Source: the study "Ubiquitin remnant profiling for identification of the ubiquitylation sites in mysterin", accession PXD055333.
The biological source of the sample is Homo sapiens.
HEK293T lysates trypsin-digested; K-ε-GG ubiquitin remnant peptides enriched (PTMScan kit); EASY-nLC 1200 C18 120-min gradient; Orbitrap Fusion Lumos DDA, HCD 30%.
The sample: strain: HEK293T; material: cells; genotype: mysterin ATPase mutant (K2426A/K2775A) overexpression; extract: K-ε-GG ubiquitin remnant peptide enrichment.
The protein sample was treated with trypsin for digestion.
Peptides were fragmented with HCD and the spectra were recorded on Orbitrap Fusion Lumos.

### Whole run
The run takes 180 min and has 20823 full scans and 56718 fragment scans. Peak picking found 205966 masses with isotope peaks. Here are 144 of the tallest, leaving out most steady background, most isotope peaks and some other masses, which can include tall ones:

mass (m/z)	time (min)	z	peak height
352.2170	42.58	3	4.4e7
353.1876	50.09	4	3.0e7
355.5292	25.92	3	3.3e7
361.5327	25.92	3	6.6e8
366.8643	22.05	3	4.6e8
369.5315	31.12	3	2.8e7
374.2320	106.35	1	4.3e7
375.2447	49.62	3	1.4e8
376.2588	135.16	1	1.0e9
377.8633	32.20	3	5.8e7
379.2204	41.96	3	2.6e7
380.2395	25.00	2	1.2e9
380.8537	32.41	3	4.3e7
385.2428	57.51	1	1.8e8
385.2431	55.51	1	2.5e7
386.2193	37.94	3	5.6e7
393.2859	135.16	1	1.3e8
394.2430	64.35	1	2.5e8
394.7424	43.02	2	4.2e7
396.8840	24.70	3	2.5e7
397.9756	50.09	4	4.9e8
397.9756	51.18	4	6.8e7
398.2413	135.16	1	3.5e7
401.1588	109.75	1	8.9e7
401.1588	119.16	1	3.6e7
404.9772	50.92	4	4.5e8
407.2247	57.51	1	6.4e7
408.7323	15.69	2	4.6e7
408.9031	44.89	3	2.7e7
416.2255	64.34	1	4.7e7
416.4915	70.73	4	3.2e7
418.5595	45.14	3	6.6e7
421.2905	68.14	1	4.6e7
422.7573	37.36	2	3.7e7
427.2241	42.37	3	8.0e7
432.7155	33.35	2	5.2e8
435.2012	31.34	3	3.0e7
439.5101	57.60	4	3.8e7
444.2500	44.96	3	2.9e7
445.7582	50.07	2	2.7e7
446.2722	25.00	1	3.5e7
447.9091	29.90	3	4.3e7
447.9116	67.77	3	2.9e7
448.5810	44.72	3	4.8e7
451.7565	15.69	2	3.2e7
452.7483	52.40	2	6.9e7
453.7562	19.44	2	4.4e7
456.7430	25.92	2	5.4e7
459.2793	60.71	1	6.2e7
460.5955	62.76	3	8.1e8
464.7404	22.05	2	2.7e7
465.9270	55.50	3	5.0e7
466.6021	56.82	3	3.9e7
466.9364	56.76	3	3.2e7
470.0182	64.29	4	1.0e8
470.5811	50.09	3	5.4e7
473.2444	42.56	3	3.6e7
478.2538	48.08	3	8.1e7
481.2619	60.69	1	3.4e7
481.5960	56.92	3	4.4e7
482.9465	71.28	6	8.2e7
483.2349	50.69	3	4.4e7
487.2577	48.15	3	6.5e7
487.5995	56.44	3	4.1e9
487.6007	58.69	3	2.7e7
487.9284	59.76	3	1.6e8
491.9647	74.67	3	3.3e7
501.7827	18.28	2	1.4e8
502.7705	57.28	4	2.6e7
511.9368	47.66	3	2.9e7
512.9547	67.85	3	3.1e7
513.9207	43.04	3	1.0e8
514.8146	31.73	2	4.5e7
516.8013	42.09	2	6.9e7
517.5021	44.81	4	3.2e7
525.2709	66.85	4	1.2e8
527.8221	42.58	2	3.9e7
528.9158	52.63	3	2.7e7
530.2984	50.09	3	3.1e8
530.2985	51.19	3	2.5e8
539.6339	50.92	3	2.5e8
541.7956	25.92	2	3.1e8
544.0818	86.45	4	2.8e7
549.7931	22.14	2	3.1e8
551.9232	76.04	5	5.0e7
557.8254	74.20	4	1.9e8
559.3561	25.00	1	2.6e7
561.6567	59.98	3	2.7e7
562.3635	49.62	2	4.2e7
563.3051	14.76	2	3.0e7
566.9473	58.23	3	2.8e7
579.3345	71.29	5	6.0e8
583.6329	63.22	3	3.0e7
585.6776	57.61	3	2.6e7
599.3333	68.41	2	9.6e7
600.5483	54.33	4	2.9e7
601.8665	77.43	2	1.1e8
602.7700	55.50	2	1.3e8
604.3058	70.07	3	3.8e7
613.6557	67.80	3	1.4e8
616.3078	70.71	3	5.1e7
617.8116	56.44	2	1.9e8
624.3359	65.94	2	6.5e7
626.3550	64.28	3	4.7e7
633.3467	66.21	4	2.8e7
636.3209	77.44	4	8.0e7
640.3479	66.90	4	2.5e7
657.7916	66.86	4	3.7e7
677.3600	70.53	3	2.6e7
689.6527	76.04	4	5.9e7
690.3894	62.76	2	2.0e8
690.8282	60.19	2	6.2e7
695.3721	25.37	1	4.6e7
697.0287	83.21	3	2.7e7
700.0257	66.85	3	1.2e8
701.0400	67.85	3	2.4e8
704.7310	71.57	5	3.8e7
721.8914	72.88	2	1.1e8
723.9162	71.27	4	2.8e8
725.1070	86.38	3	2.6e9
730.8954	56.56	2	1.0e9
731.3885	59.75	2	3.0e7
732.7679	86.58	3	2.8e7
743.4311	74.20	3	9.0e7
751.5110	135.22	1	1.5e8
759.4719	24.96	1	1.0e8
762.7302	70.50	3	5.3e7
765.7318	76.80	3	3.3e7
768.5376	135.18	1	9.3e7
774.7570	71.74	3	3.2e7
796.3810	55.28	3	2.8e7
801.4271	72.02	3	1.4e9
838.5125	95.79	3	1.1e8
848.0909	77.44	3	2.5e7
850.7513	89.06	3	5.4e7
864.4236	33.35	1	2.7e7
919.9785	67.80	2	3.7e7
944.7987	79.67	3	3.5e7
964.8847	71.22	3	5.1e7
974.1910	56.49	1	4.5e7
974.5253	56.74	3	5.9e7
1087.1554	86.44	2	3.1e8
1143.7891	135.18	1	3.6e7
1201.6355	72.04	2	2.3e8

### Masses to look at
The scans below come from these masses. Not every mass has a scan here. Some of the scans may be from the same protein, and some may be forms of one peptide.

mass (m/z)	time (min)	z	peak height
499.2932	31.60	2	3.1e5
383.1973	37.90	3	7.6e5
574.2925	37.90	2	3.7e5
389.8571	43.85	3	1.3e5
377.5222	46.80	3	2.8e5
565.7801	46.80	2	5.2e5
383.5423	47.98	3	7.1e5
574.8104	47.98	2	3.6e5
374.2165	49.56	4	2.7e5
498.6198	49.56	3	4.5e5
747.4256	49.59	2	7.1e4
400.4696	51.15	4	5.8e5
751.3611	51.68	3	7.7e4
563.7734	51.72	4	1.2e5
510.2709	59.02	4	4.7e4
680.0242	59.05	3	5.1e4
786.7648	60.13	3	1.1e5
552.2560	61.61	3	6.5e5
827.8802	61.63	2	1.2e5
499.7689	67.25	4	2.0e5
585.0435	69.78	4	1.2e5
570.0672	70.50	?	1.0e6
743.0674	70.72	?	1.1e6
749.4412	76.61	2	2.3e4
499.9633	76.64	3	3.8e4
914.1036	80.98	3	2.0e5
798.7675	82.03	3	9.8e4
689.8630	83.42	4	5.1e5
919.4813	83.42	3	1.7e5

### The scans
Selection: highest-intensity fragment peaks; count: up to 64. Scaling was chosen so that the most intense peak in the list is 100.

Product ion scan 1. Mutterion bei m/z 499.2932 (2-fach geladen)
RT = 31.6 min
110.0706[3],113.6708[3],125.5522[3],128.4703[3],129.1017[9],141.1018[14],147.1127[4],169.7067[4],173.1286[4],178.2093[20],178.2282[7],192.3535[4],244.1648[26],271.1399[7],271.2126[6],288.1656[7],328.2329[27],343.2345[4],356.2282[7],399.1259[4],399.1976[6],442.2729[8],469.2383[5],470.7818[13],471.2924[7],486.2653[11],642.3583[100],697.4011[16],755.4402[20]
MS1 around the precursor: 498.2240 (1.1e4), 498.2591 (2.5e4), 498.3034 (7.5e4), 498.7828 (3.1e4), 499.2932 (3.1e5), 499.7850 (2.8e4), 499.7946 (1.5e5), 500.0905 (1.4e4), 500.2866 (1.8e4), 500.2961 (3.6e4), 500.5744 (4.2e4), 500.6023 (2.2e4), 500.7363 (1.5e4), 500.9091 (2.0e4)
Proposed peptides:
1. K(gg)IGVNQPK (very strong, 99%)
From: T-complex protein 1 subunit beta (CCT2, P78371)
Peaks accounted for:
110.0706[3] none,113.6708[3] none,125.5522[3] none,128.4703[3] none,129.1017[9] y1-H2O,141.1018[14] none,147.1127[4] y1,169.7067[4] none,173.1286[4] none,178.2093[20] none,178.2282[7] none,192.3535[4] none,244.1648[26] y2,271.1399[7] int GVN,271.2126[6] none,288.1656[7] none,328.2329[27] a2,343.2345[4] none,356.2282[7] b2,399.1259[4] none,399.1976[6] int GVNQ,442.2729[8] none,469.2383[5] y4-NH3,470.7818[13] none,471.2924[7] none,486.2653[11] y4,642.3583[100] y6,697.4011[16] none,755.4402[20] y7

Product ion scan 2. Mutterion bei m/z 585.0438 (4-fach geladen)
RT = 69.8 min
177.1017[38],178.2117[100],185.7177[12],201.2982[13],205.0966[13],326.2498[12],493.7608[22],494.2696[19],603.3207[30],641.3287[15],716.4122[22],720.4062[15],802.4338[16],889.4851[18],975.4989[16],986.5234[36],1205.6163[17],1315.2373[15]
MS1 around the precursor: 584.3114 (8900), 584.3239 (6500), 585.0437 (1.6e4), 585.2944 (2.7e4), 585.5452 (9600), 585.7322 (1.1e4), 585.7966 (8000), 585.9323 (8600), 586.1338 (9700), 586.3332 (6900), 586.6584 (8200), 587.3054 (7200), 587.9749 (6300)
Proposed peptides:
1. GFGDPFSGKDPFVPSSAAK(gg)PSK (weak, 50%)
2. GFGDPFSGKDPFVPSSAAKPSK(gg) (very weak, 10%)
The peaks do not settle the modification site.
From: Epidermal growth factor receptor substrate 15-like 1 (EPS15L1, Q9UBC2), if the peptide is right
Peaks accounted for under the best match:
177.1017[38] a2,178.2117[100] none,185.7177[12] none,201.2982[13] none,205.0966[13] b2,326.2498[12] none,493.7608[22] y9^2,494.2696[19] none,603.3207[30] none,641.3287[15] none,716.4122[22] none,720.4062[15] none,802.4338[16] y7,889.4851[18] y8,975.4989[16] none,986.5234[36] y9,1205.6163[17] none,1315.2373[15] none

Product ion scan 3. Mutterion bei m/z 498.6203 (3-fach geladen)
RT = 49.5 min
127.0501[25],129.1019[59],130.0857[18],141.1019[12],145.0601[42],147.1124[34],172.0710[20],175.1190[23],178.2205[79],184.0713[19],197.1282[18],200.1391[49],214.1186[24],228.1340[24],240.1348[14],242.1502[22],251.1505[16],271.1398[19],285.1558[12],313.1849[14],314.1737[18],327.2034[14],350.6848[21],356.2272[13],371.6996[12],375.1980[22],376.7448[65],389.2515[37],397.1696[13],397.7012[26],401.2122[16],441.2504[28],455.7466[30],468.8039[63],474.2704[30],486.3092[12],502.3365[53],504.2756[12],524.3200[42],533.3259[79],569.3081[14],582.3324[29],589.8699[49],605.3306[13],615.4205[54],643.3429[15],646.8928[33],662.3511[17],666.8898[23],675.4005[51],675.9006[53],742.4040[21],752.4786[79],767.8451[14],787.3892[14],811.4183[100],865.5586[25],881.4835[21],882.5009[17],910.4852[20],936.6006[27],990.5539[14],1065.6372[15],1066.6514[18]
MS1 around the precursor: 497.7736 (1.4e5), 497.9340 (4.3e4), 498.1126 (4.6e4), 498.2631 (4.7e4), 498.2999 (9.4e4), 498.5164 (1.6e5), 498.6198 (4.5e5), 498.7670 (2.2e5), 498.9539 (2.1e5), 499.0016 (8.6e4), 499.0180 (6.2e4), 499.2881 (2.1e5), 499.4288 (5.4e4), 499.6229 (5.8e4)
Proposed peptides:
1. GSGNLEAIHIIK(gg)K (very strong, 99%)
From: T-complex protein 1 subunit beta (CCT2, P78371)
Peaks accounted for:
127.0501[25] b2-H2O,129.1019[59] y1-H2O,130.0857[18] y1-NH3,141.1019[12] none,145.0601[42] b2,147.1124[34] y1,172.0710[20] int GN,175.1190[23] none,178.2205[79] none,184.0713[19] b3-H2O,197.1282[18] none,200.1391[49] int NL-CO,214.1186[24] none,228.1340[24] int NL,240.1348[14] none,242.1502[22] none,251.1505[16] int IH,271.1398[19] none,285.1558[12] int GNL,313.1849[14] none,314.1737[18] int LEA,327.2034[14] none,350.6848[21] none,356.2272[13] int IK(gg),371.6996[12] none,375.1980[22] none,376.7448[65] y5^2,389.2515[37] y2,397.1696[13] none,397.7012[26] none,401.2122[16] none,441.2504[28] none,455.7466[30] none,468.8039[63] y7^2,474.2704[30] none,486.3092[12] none,502.3365[53] y3,504.2756[12] none,524.3200[42] y8-H2O^2,533.3259[79] y8^2,569.3081[14] none,582.3324[29] none,589.8699[49] y9^2,605.3306[13] none,615.4205[54] y4,643.3429[15] none,646.8928[33] y10^2,662.3511[17] none,666.8898[23] y11-NH3^2,675.4005[51] y11^2,675.9006[53] y11^2 13C,742.4040[21] none,752.4786[79] y5,767.8451[14] none,787.3892[14] none,811.4183[100] none,865.5586[25] y6,881.4835[21] none,882.5009[17] none,910.4852[20] none,936.6006[27] y7,990.5539[14] none,1065.6372[15] y8,1066.6514[18] none

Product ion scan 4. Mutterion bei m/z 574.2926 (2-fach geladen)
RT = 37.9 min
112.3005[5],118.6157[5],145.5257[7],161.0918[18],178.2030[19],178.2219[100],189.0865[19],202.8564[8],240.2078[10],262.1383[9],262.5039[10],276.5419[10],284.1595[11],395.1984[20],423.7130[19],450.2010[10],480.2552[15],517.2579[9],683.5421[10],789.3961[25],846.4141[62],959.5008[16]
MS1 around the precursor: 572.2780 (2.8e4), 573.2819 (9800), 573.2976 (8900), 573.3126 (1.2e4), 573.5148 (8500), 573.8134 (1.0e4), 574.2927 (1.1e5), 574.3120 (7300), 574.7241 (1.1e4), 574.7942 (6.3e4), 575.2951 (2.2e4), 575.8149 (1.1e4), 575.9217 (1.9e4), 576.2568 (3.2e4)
Proposed peptides:
1. STLGPK(gg)GMDK (very strong, 98%)
From: T-complex protein 1 subunit beta (CCT2, P78371)
Peaks accounted for:
112.3005[5] none,118.6157[5] none,145.5257[7] none,161.0918[18] a2,178.2030[19] none,178.2219[100] none,189.0865[19] b2,202.8564[8] none,240.2078[10] none,262.1383[9] y2,262.5039[10] none,276.5419[10] none,284.1595[11] b3-H2O,395.1984[20] y6^2,423.7130[19] y7^2,450.2010[10] y4,480.2552[15] y8^2,517.2579[9] none,683.5421[10] none,789.3961[25] y6,846.4141[62] y7,959.5008[16] y8

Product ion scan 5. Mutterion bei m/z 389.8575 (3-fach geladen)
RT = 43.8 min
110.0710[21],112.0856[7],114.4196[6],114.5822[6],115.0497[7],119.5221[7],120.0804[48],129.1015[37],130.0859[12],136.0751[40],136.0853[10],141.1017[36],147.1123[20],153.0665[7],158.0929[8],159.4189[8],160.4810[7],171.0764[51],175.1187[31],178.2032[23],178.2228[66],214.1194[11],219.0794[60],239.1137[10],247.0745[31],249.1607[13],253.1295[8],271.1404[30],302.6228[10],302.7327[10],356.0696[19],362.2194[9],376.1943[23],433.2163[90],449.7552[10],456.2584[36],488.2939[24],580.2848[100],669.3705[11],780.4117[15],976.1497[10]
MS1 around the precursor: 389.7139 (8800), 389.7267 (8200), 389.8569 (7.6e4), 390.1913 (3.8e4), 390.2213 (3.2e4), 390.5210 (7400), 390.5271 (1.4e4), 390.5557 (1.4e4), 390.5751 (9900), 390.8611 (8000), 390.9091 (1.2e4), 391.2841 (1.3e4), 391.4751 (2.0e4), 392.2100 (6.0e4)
Proposed peptides:
1. DMVK(gg)FGGSGR (very strong, 99%)
From: DNA (cytosine-5)-methyltransferase 1 (DNMT1, P26358)
Peaks accounted for:
110.0710[21] none,112.0856[7] imm. R-NH3,114.4196[6] none,114.5822[6] none,115.0497[7] none,119.5221[7] none,120.0804[48] imm. F,129.1015[37] none,130.0859[12] none,136.0751[40] none,136.0853[10] none,141.1017[36] none,147.1123[20] none,153.0665[7] none,158.0929[8] y1-NH3,159.4189[8] none,160.4810[7] none,171.0764[51] none,175.1187[31] y1,178.2032[23] none,178.2228[66] none,214.1194[11] none,219.0794[60] a2,239.1137[10] none,247.0745[31] b2,249.1607[13] none,253.1295[8] none,271.1404[30] none,302.6228[10] none,302.7327[10] none,356.0696[19] none,362.2194[9] none,376.1943[23] y4,433.2163[90] y5,449.7552[10] none,456.2584[36] none,488.2939[24] none,580.2848[100] y6,669.3705[11] none,780.4117[15] none,976.1497[10] none

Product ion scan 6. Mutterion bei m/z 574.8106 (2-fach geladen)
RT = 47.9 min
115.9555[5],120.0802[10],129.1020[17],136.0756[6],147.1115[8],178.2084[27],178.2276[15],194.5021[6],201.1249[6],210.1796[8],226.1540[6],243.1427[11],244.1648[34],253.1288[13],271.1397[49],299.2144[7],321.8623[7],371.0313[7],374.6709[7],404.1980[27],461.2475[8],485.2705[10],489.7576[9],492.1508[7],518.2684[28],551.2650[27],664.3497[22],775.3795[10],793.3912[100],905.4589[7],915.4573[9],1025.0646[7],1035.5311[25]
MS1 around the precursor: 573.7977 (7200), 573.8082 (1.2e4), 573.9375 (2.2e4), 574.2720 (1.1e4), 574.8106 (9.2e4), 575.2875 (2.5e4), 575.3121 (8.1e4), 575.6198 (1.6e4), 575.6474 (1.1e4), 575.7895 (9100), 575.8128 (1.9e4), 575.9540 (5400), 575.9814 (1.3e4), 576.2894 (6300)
Proposed peptides:
1. IK(gg)EIFC(cam)PK (very strong, 99%)
From: DNA (cytosine-5)-methyltransferase 1 (DNMT1, P26358)
Peaks accounted for:
115.9555[5] none,120.0802[10] imm. F,129.1020[17] y1-H2O,136.0756[6] none,147.1115[8] y1,178.2084[27] none,178.2276[15] none,194.5021[6] none,201.1249[6] none,210.1796[8] none,226.1540[6] y2-H2O,243.1427[11] none,244.1648[34] y2,253.1288[13] none,271.1397[49] none,299.2144[7] none,321.8623[7] none,371.0313[7] none,374.6709[7] none,404.1980[27] y3,461.2475[8] none,485.2705[10] b3,489.7576[9] none,492.1508[7] none,518.2684[28] y7^2,551.2650[27] y4,664.3497[22] y5,775.3795[10] y6-H2O,793.3912[100] y6,905.4589[7] b6,915.4573[9] none,1025.0646[7] none,1035.5311[25] y7

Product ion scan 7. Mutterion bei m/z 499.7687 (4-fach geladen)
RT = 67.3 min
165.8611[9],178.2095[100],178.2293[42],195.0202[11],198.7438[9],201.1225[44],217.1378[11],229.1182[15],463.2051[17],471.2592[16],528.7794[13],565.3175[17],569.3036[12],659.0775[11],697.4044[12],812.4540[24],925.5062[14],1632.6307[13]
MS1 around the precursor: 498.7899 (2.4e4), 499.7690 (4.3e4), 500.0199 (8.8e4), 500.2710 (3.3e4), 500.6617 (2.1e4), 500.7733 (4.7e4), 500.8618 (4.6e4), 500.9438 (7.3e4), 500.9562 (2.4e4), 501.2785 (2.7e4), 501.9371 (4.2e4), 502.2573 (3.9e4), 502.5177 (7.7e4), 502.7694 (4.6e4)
Proposed peptides:
1. DLK(gg)LENLMLDKDGHIK (moderate, 70%)
2. DIK(gg)LENLMLDKDGHIK (very weak, 20%)
Mass alone cannot separate the I and L versions.
From: RAC-alpha serine/threonine-protein kinase (AKT1, P31749) (or a close relative)
Peaks accounted for under the best match:
165.8611[9] none,178.2095[100] none,178.2293[42] none,195.0202[11] none,198.7438[9] none,201.1225[44] a2,217.1378[11] none,229.1182[15] b2,463.2051[17] none,471.2592[16] b3,528.7794[13] y9^2,565.3175[17] none,569.3036[12] y5,659.0775[11] none,697.4044[12] y6,812.4540[24] none,925.5062[14] y8,1632.6307[13] none

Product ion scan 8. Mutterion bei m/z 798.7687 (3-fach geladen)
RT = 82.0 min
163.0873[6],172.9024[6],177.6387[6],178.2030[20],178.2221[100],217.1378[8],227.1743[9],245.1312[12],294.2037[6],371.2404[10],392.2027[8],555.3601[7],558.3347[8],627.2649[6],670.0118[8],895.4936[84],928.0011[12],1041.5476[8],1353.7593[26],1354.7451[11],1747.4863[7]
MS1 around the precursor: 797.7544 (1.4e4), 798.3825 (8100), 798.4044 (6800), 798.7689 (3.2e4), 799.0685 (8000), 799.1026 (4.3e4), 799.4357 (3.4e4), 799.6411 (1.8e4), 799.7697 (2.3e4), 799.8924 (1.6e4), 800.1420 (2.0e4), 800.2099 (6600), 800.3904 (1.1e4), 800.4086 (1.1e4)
Proposed peptides:
1. LMFVNPPELPEQTTK(gg)ALPVR (strong, 90%)
From: Kinase D-interacting substrate of 220 kDa (KIDINS220, Q9ULH0)
Peaks accounted for:
163.0873[6] none,172.9024[6] none,177.6387[6] none,178.2030[20] none,178.2221[100] none,217.1378[8] a2,227.1743[9] none,245.1312[12] b2,294.2037[6] none,371.2404[10] y3,392.2027[8] b3,555.3601[7] y5,558.3347[8] none,627.2649[6] none,670.0118[8] none,895.4936[84] y15^2,928.0011[12] none,1041.5476[8] b9,1353.7593[26] y11,1354.7451[11] none,1747.4863[7] none

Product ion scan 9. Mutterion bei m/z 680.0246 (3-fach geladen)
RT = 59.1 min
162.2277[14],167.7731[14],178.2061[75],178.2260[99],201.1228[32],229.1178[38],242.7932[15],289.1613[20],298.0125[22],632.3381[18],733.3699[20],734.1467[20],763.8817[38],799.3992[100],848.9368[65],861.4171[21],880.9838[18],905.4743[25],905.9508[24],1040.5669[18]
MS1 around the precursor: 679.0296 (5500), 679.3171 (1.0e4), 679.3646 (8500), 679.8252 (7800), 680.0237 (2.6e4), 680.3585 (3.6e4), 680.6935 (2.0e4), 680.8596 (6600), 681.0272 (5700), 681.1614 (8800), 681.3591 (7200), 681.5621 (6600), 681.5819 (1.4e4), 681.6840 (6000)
Proposed peptides:
1. EVIVAK(gg)DEVAHTLTENR (very strong, 99%)
From: RAC-alpha serine/threonine-protein kinase (AKT1, P31749)
Peaks accounted for:
162.2277[14] none,167.7731[14] none,178.2061[75] none,178.2260[99] none,201.1228[32] a2,229.1178[38] b2,242.7932[15] none,289.1613[20] y2,298.0125[22] none,632.3381[18] y5,733.3699[20] none,734.1467[20] none,763.8817[38] y12^2,799.3992[100] y13^2,848.9368[65] y14^2,861.4171[21] none,880.9838[18] none,905.4743[25] y15^2,905.9508[24] none,1040.5669[18] none

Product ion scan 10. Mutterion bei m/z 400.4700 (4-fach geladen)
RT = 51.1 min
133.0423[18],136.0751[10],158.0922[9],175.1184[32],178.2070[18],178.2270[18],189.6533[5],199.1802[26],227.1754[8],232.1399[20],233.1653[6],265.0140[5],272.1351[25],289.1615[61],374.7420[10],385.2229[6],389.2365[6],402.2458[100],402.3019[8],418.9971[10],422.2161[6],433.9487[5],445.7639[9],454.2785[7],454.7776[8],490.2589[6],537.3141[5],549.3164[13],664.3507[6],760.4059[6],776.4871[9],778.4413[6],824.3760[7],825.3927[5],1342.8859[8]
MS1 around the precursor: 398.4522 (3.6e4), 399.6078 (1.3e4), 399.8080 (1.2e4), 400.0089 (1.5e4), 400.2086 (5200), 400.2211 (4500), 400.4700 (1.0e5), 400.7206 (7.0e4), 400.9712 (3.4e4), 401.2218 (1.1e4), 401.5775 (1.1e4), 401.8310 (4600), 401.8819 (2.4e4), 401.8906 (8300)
Proposed peptides:
1. ILK(gg)HGINC(cam)FINR (very strong, 99%)
From: T-complex protein 1 subunit beta (CCT2, P78371)
Peaks accounted for:
133.0423[18] imm. C(cam),136.0751[10] none,158.0922[9] y1-NH3,175.1184[32] y1,178.2070[18] none,178.2270[18] none,189.6533[5] none,199.1802[26] a2,227.1754[8] b2,232.1399[20] none,233.1653[6] none,265.0140[5] none,272.1351[25] y2-NH3,289.1615[61] y2,374.7420[10] none,385.2229[6] y3-NH3,389.2365[6] none,402.2458[100] y3,402.3019[8] none,418.9971[10] none,422.2161[6] int HGIN,433.9487[5] none,445.7639[9] b7^2,454.2785[7] none,454.7776[8] none,490.2589[6] none,537.3141[5] none,549.3164[13] y4,664.3507[6] none,760.4059[6] none,776.4871[9] none,778.4413[6] none,824.3760[7] none,825.3927[5] none,1342.8859[8] none

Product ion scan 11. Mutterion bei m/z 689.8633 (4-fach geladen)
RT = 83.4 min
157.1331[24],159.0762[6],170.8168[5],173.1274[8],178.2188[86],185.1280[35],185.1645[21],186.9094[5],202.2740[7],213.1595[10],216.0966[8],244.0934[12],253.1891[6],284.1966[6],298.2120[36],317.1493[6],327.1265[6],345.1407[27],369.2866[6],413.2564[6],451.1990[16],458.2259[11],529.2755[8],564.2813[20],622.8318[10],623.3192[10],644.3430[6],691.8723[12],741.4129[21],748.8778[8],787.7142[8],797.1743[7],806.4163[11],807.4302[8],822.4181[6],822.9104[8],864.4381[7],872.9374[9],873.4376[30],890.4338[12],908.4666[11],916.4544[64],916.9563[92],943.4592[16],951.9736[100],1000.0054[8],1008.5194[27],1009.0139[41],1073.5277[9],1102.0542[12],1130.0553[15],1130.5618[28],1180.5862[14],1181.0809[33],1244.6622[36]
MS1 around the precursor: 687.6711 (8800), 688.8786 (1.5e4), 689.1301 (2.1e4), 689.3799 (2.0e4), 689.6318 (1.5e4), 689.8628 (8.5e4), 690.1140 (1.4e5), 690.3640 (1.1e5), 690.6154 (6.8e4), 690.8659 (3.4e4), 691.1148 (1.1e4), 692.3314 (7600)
Proposed peptides:
1. LALVTGGEIASTFDHPELVK(gg)LGSC(cam)K (very strong, 99%)
From: T-complex protein 1 subunit beta (CCT2, P78371)
Peaks accounted for:
157.1331[24] a2,159.0762[6] int TG,170.8168[5] none,173.1274[8] none,178.2188[86] none,185.1280[35] b2,185.1645[21] int LV-CO,186.9094[5] none,202.2740[7] none,213.1595[10] int LV,216.0966[8] int TGG,244.0934[12] int GGE,253.1891[6] none,284.1966[6] int ALV,298.2120[36] b3,317.1493[6] none,327.1265[6] none,345.1407[27] int TGGE,369.2866[6] none,413.2564[6] none,451.1990[16] y4,458.2259[11] none,529.2755[8] none,564.2813[20] y5,622.8318[10] y10^2,623.3192[10] none,644.3430[6] none,691.8723[12] none,741.4129[21] b8,748.8778[8] y12^2,787.7142[8] none,797.1743[7] none,806.4163[11] y6,807.4302[8] none,822.4181[6] y13^2,822.9104[8] none,864.4381[7] none,872.9374[9] y14^2,873.4376[30] none,890.4338[12] none,908.4666[11] none,916.4544[64] y15^2,916.9563[92] y15^2 13C,943.4592[16] y16-NH3^2,951.9736[100] y16^2,1000.0054[8] y17-NH3^2,1008.5194[27] y17^2,1009.0139[41] y17^2 13C,1073.5277[9] none,1102.0542[12] none,1130.0553[15] y20^2,1130.5618[28] y20^2 13C,1180.5862[14] y21^2,1181.0809[33] y21^2 13C,1244.6622[36] y10

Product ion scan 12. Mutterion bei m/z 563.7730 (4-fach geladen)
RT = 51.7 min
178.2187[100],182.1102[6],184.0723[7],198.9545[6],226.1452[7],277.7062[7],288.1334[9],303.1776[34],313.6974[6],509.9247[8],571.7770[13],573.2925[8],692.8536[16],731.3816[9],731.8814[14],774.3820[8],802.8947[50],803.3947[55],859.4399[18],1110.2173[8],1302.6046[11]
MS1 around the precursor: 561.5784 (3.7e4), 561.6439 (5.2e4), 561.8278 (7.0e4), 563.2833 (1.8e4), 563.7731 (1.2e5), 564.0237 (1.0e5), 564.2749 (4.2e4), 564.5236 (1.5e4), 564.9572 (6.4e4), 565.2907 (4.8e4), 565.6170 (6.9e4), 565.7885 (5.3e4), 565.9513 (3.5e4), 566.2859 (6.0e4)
Proposed peptides:
1. NDGTFIGYK(gg)ERPQDVDQR (strong, 90%)
From: RAC-alpha serine/threonine-protein kinase (AKT1, P31749)
Peaks accounted for:
178.2187[100] none,182.1102[6] none,184.0723[7] none,198.9545[6] none,226.1452[7] none,277.7062[7] none,288.1334[9] none,303.1776[34] y2,313.6974[6] none,509.9247[8] none,571.7770[13] y9^2,573.2925[8] y13^3,692.8536[16] y10^2,731.3816[9] none,731.8814[14] none,774.3820[8] y11^2,802.8947[50] y12^2,803.3947[55] y12^2 13C,859.4399[18] y13^2,1110.2173[8] none,1302.6046[11] none

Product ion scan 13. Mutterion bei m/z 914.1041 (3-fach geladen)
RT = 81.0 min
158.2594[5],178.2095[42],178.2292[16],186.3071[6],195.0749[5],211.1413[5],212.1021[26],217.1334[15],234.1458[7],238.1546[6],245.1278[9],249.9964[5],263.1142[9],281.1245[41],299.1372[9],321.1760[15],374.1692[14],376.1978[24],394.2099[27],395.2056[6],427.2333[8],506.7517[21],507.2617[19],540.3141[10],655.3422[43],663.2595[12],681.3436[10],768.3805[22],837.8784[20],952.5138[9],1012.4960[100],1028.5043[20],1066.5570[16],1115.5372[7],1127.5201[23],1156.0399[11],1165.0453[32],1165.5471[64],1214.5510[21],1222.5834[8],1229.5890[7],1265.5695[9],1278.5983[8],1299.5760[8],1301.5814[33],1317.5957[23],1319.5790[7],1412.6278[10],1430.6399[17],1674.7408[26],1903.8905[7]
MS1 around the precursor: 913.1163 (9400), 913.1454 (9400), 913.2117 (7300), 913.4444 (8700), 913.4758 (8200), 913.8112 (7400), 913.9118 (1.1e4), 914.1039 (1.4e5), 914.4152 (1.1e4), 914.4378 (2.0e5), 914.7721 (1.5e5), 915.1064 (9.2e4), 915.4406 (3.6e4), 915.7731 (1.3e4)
Proposed peptides:
1. NPSLPSK(gg)LDPFESSDPFSSSSVSSK (very strong, 99%)
From: Epidermal growth factor receptor substrate 15-like 1 (EPS15L1, Q9UBC2)
Peaks accounted for:
158.2594[5] none,178.2095[42] none,178.2292[16] none,186.3071[6] none,195.0749[5] b2-NH3,211.1413[5] none,212.1021[26] b2,217.1334[15] int PF-CO,234.1458[7] y2,238.1546[6] none,245.1278[9] int PF,249.9964[5] none,263.1142[9] none,281.1245[41] b3-H2O,299.1372[9] b3,321.1760[15] y3,374.1692[14] int PFE,376.1978[24] none,394.2099[27] b4-H2O,395.2056[6] none,427.2333[8] int PSK(gg),506.7517[21] y10^2,507.2617[19] none,540.3141[10] int LPSK(gg),655.3422[43] int PSK(gg)LD,663.2595[12] int PFESSD,681.3436[10] y7,768.3805[22] y8,837.8784[20] y16^2,952.5138[9] none,1012.4960[100] y10,1028.5043[20] none,1066.5570[16] b9,1115.5372[7] none,1127.5201[23] y11,1156.0399[11] y21-H2O^2,1165.0453[32] y21^2,1165.5471[64] y21^2 13C,1214.5510[21] y12,1222.5834[8] none,1229.5890[7] none,1265.5695[9] none,1278.5983[8] none,1299.5760[8] none,1301.5814[33] y13,1317.5957[23] none,1319.5790[7] none,1412.6278[10] y14-H2O,1430.6399[17] y14,1674.7408[26] y16,1903.8905[7] none

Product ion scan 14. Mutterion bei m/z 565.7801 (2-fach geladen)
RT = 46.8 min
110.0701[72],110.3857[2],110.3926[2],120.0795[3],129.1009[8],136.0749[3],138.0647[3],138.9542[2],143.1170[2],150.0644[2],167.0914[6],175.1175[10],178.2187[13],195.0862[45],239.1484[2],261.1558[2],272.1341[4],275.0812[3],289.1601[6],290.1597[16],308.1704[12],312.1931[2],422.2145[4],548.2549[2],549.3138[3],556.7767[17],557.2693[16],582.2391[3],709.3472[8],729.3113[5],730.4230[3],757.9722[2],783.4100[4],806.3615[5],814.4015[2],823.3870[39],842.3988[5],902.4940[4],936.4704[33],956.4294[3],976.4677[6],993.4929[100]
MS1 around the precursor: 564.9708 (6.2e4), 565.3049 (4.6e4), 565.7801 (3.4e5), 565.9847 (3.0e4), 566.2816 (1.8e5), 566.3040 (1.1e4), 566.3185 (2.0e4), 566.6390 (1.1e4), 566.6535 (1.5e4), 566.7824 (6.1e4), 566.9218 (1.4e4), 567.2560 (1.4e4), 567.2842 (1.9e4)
Against scan 10, this peptide measures about 468.31 Da lighter. The peaks in common include scan 10's y1, y2 and y4.
Proposed peptides:
1. HGINC(cam)FINR (very strong, 99%)
From: T-complex protein 1 subunit beta (CCT2, P78371)
Peaks accounted for:
110.0701[72] imm. H,110.3857[2] none,110.3926[2] none,120.0795[3] imm. F,129.1009[8] none,136.0749[3] none,138.0647[3] none,138.9542[2] none,143.1170[2] none,150.0644[2] none,167.0914[6] a2,175.1175[10] y1,178.2187[13] none,195.0862[45] b2,239.1484[2] none,261.1558[2] none,272.1341[4] y2-NH3,275.0812[3] int NC(cam),289.1601[6] y2,290.1597[16] b3-H2O,308.1704[12] b3,312.1931[2] none,422.2145[4] b4,548.2549[2] none,549.3138[3] y4,556.7767[17] precursor-H2O^2,557.2693[16] precursor-NH3^2,582.2391[3] b5,709.3472[8] y5,729.3113[5] b6,730.4230[3] none,757.9722[2] none,783.4100[4] none,806.3615[5] y6-NH3,814.4015[2] a7,823.3870[39] y6,842.3988[5] b7,902.4940[4] none,936.4704[33] y7,956.4294[3] b8,976.4677[6] y8-NH3,993.4929[100] y8

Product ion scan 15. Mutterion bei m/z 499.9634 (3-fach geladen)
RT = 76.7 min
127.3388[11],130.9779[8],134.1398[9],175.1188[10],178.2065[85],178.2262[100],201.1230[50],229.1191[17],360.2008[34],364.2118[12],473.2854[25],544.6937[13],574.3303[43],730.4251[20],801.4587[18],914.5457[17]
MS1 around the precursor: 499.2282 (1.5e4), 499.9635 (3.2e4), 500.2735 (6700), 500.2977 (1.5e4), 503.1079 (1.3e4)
Proposed peptides:
1. DLIK(gg)LAGVTLGQR (very strong, 99%)
From: DNA (cytosine-5)-methyltransferase 1 (DNMT1, P26358)
Peaks accounted for:
127.3388[11] none,130.9779[8] none,134.1398[9] none,175.1188[10] y1,178.2065[85] none,178.2262[100] none,201.1230[50] a2,229.1191[17] b2,360.2008[34] y3,364.2118[12] none,473.2854[25] y4,544.6937[13] none,574.3303[43] y5,730.4251[20] y7,801.4587[18] y8,914.5457[17] y9

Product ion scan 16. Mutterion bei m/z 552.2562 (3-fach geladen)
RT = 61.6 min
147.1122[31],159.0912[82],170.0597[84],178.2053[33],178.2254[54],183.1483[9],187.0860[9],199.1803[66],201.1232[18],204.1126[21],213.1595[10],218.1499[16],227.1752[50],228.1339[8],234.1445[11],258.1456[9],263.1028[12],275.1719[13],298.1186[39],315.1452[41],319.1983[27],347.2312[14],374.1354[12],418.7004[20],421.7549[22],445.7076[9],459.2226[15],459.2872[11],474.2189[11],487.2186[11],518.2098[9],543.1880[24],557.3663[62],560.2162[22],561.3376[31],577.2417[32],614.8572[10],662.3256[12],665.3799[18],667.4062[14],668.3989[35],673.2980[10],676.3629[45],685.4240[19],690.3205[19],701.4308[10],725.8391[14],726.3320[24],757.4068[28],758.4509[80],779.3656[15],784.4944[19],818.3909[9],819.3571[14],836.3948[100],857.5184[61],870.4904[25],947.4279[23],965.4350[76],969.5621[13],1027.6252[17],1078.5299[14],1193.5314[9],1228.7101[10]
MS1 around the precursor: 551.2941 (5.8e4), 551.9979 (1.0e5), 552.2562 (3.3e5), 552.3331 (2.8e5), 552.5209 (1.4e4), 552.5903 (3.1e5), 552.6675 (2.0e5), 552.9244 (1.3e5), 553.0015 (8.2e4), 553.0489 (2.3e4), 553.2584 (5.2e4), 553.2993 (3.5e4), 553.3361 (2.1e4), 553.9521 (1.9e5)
Proposed peptides:
1. WQFDIEC(cam)DK(gg)TAK (very strong, 99%)
From: Mitotic spindle assembly checkpoint protein MAD2A (MAD2L1, Q13257)
Peaks accounted for:
147.1122[31] y1,159.0912[82] imm. W,170.0597[84] none,178.2053[33] none,178.2254[54] none,183.1483[9] none,187.0860[9] none,199.1803[66] none,201.1232[18] y2-NH3,204.1126[21] none,213.1595[10] none,218.1499[16] y2,227.1752[50] none,228.1339[8] none,234.1445[11] none,258.1456[9] none,263.1028[12] int FD,275.1719[13] none,298.1186[39] b2-NH3,315.1452[41] b2,319.1983[27] y3,347.2312[14] none,374.1354[12] none,418.7004[20] y6^2,421.7549[22] none,445.7076[9] none,459.2226[15] int DK(gg)T,459.2872[11] none,474.2189[11] y7-H2O^2,487.2186[11] none,518.2098[9] none,543.1880[24] none,557.3663[62] none,560.2162[22] b4-NH3,561.3376[31] y4,577.2417[32] b4,614.8572[10] none,662.3256[12] a5,665.3799[18] none,667.4062[14] none,668.3989[35] none,673.2980[10] b5-NH3,676.3629[45] y5,685.4240[19] none,690.3205[19] b5,701.4308[10] none,725.8391[14] y11-H2O^2,726.3320[24] y11-NH3^2,757.4068[28] none,758.4509[80] none,779.3656[15] none,784.4944[19] none,818.3909[9] y6-H2O,819.3571[14] b6,836.3948[100] y6,857.5184[61] none,870.4904[25] none,947.4279[23] y7-H2O,965.4350[76] y7,969.5621[13] none,1027.6252[17] none,1078.5299[14] y8,1193.5314[9] none,1228.7101[10] none

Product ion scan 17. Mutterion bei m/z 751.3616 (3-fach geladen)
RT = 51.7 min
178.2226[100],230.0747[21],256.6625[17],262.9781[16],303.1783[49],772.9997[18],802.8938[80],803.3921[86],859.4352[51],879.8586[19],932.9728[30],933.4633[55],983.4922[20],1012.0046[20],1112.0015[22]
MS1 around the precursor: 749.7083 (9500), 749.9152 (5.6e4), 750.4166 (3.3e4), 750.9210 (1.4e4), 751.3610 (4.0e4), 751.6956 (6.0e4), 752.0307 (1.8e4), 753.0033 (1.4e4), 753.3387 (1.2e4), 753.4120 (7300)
Same neutral mass as scan 12, in a different charge state and at about the same time. Recurring here: scan 12's y2, y12^2 and y13^2.
Proposed peptides:
1. NDGTFIGYK(gg)ERPQDVDQR (strong, 90%)
From: RAC-alpha serine/threonine-protein kinase (AKT1, P31749)
Peaks accounted for:
178.2226[100] none,230.0747[21] b2,256.6625[17] none,262.9781[16] none,303.1783[49] y2,772.9997[18] none,802.8938[80] y12^2,803.3921[86] y12^2 13C,859.4352[51] y13^2,879.8586[19] none,932.9728[30] y14^2,933.4633[55] none,983.4922[20] y15^2,1012.0046[20] y16^2,1112.0015[22] none

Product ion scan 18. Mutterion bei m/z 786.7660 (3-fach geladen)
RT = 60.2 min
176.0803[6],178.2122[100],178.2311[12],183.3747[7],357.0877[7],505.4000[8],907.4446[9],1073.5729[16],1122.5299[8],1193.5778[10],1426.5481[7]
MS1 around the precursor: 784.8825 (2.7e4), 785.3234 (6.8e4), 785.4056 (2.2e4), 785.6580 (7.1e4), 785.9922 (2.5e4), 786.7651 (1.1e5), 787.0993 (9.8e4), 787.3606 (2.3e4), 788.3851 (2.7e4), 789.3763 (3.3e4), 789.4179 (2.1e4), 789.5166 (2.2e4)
Proposed peptides:
1. RIENAK(gg)ILIANTGMDTDKIK (weak, 55%)
From: T-complex protein 1 subunit beta (CCT2, P78371), if the peptide is right
Peaks accounted for:
176.0803[6] none,178.2122[100] none,178.2311[12] none,183.3747[7] none,357.0877[7] none,505.4000[8] none,907.4446[9] y8,1073.5729[16] none,1122.5299[8] y10,1193.5778[10] y11,1426.5481[7] none

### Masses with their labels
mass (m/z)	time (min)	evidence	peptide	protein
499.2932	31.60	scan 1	K(gg)IGVNQPK	CCT2
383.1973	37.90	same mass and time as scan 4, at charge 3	STLGPK(gg)GMDK	CCT2
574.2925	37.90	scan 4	STLGPK(gg)GMDK	CCT2
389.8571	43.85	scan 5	DMVK(gg)FGGSGR	DNMT1
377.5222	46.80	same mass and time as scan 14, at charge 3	HGINC(cam)FINR	CCT2
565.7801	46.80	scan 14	HGINC(cam)FINR	CCT2
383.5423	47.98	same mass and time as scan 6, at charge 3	IK(gg)EIFC(cam)PK	DNMT1
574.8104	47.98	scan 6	IK(gg)EIFC(cam)PK	DNMT1
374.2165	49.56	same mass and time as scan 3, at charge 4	GSGNLEAIHIIK(gg)K	CCT2
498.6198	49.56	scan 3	GSGNLEAIHIIK(gg)K	CCT2
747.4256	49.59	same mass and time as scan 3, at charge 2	GSGNLEAIHIIK(gg)K	CCT2
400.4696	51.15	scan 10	ILK(gg)HGINC(cam)FINR	CCT2
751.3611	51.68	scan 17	NDGTFIGYK(gg)ERPQDVDQR	AKT1
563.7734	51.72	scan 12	NDGTFIGYK(gg)ERPQDVDQR	AKT1
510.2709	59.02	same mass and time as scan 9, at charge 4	EVIVAK(gg)DEVAHTLTENR	AKT1
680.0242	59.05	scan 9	EVIVAK(gg)DEVAHTLTENR	AKT1
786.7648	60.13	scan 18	RIENAK(gg)ILIANTGMDTDKIK (uncertain)	CCT2, if the peptide is right
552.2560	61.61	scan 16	WQFDIEC(cam)DK(gg)TAK	MAD2L1
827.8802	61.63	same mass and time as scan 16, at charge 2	WQFDIEC(cam)DK(gg)TAK	MAD2L1
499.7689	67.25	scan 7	DLK(gg)LENLMLDKDGHIK (I or L uncertain)	AKT1 (or a close relative)
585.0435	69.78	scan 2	GFGDPFSGKDPFVPSSAAK(gg)PSK (uncertain)	EPS15L1, if the peptide is right
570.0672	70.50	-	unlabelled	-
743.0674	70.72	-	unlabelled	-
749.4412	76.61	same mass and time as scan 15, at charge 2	DLIK(gg)LAGVTLGQR	DNMT1
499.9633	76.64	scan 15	DLIK(gg)LAGVTLGQR	DNMT1
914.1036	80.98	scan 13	NPSLPSK(gg)LDPFESSDPFSSSSVSSK	EPS15L1
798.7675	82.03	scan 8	LMFVNPPELPEQTTK(gg)ALPVR	KIDINS220
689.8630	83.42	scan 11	LALVTGGEIASTFDHPELVK(gg)LGSC(cam)K	CCT2
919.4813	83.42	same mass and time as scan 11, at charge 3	LALVTGGEIASTFDHPELVK(gg)LGSC(cam)K	CCT2

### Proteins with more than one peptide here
- Scans 1, 3, 4, 10, 11 and 14: 6 peptides of T-complex protein 1 subunit beta (CCT2, P78371). These scans cover residues 41-50, 192-204, 223-230, 282-293 and 323-347 of its 535 residues. Scan 18 may belong here too.
- Scans 5, 6 and 15: 3 peptides of DNA (cytosine-5)-methyltransferase 1 (DNMT1, P26358). These scans cover residues 583-595, 672-681 and 996-1003 of its 1616 residues.
- Scans 7, 9, 12 and 17: 3 peptides of RAC-alpha serine/threonine-protein kinase (AKT1, P31749). These scans cover residues 31-48, 184-200 and 274-289 of its 480 residues. 1 of the peptides could also come from a close relative.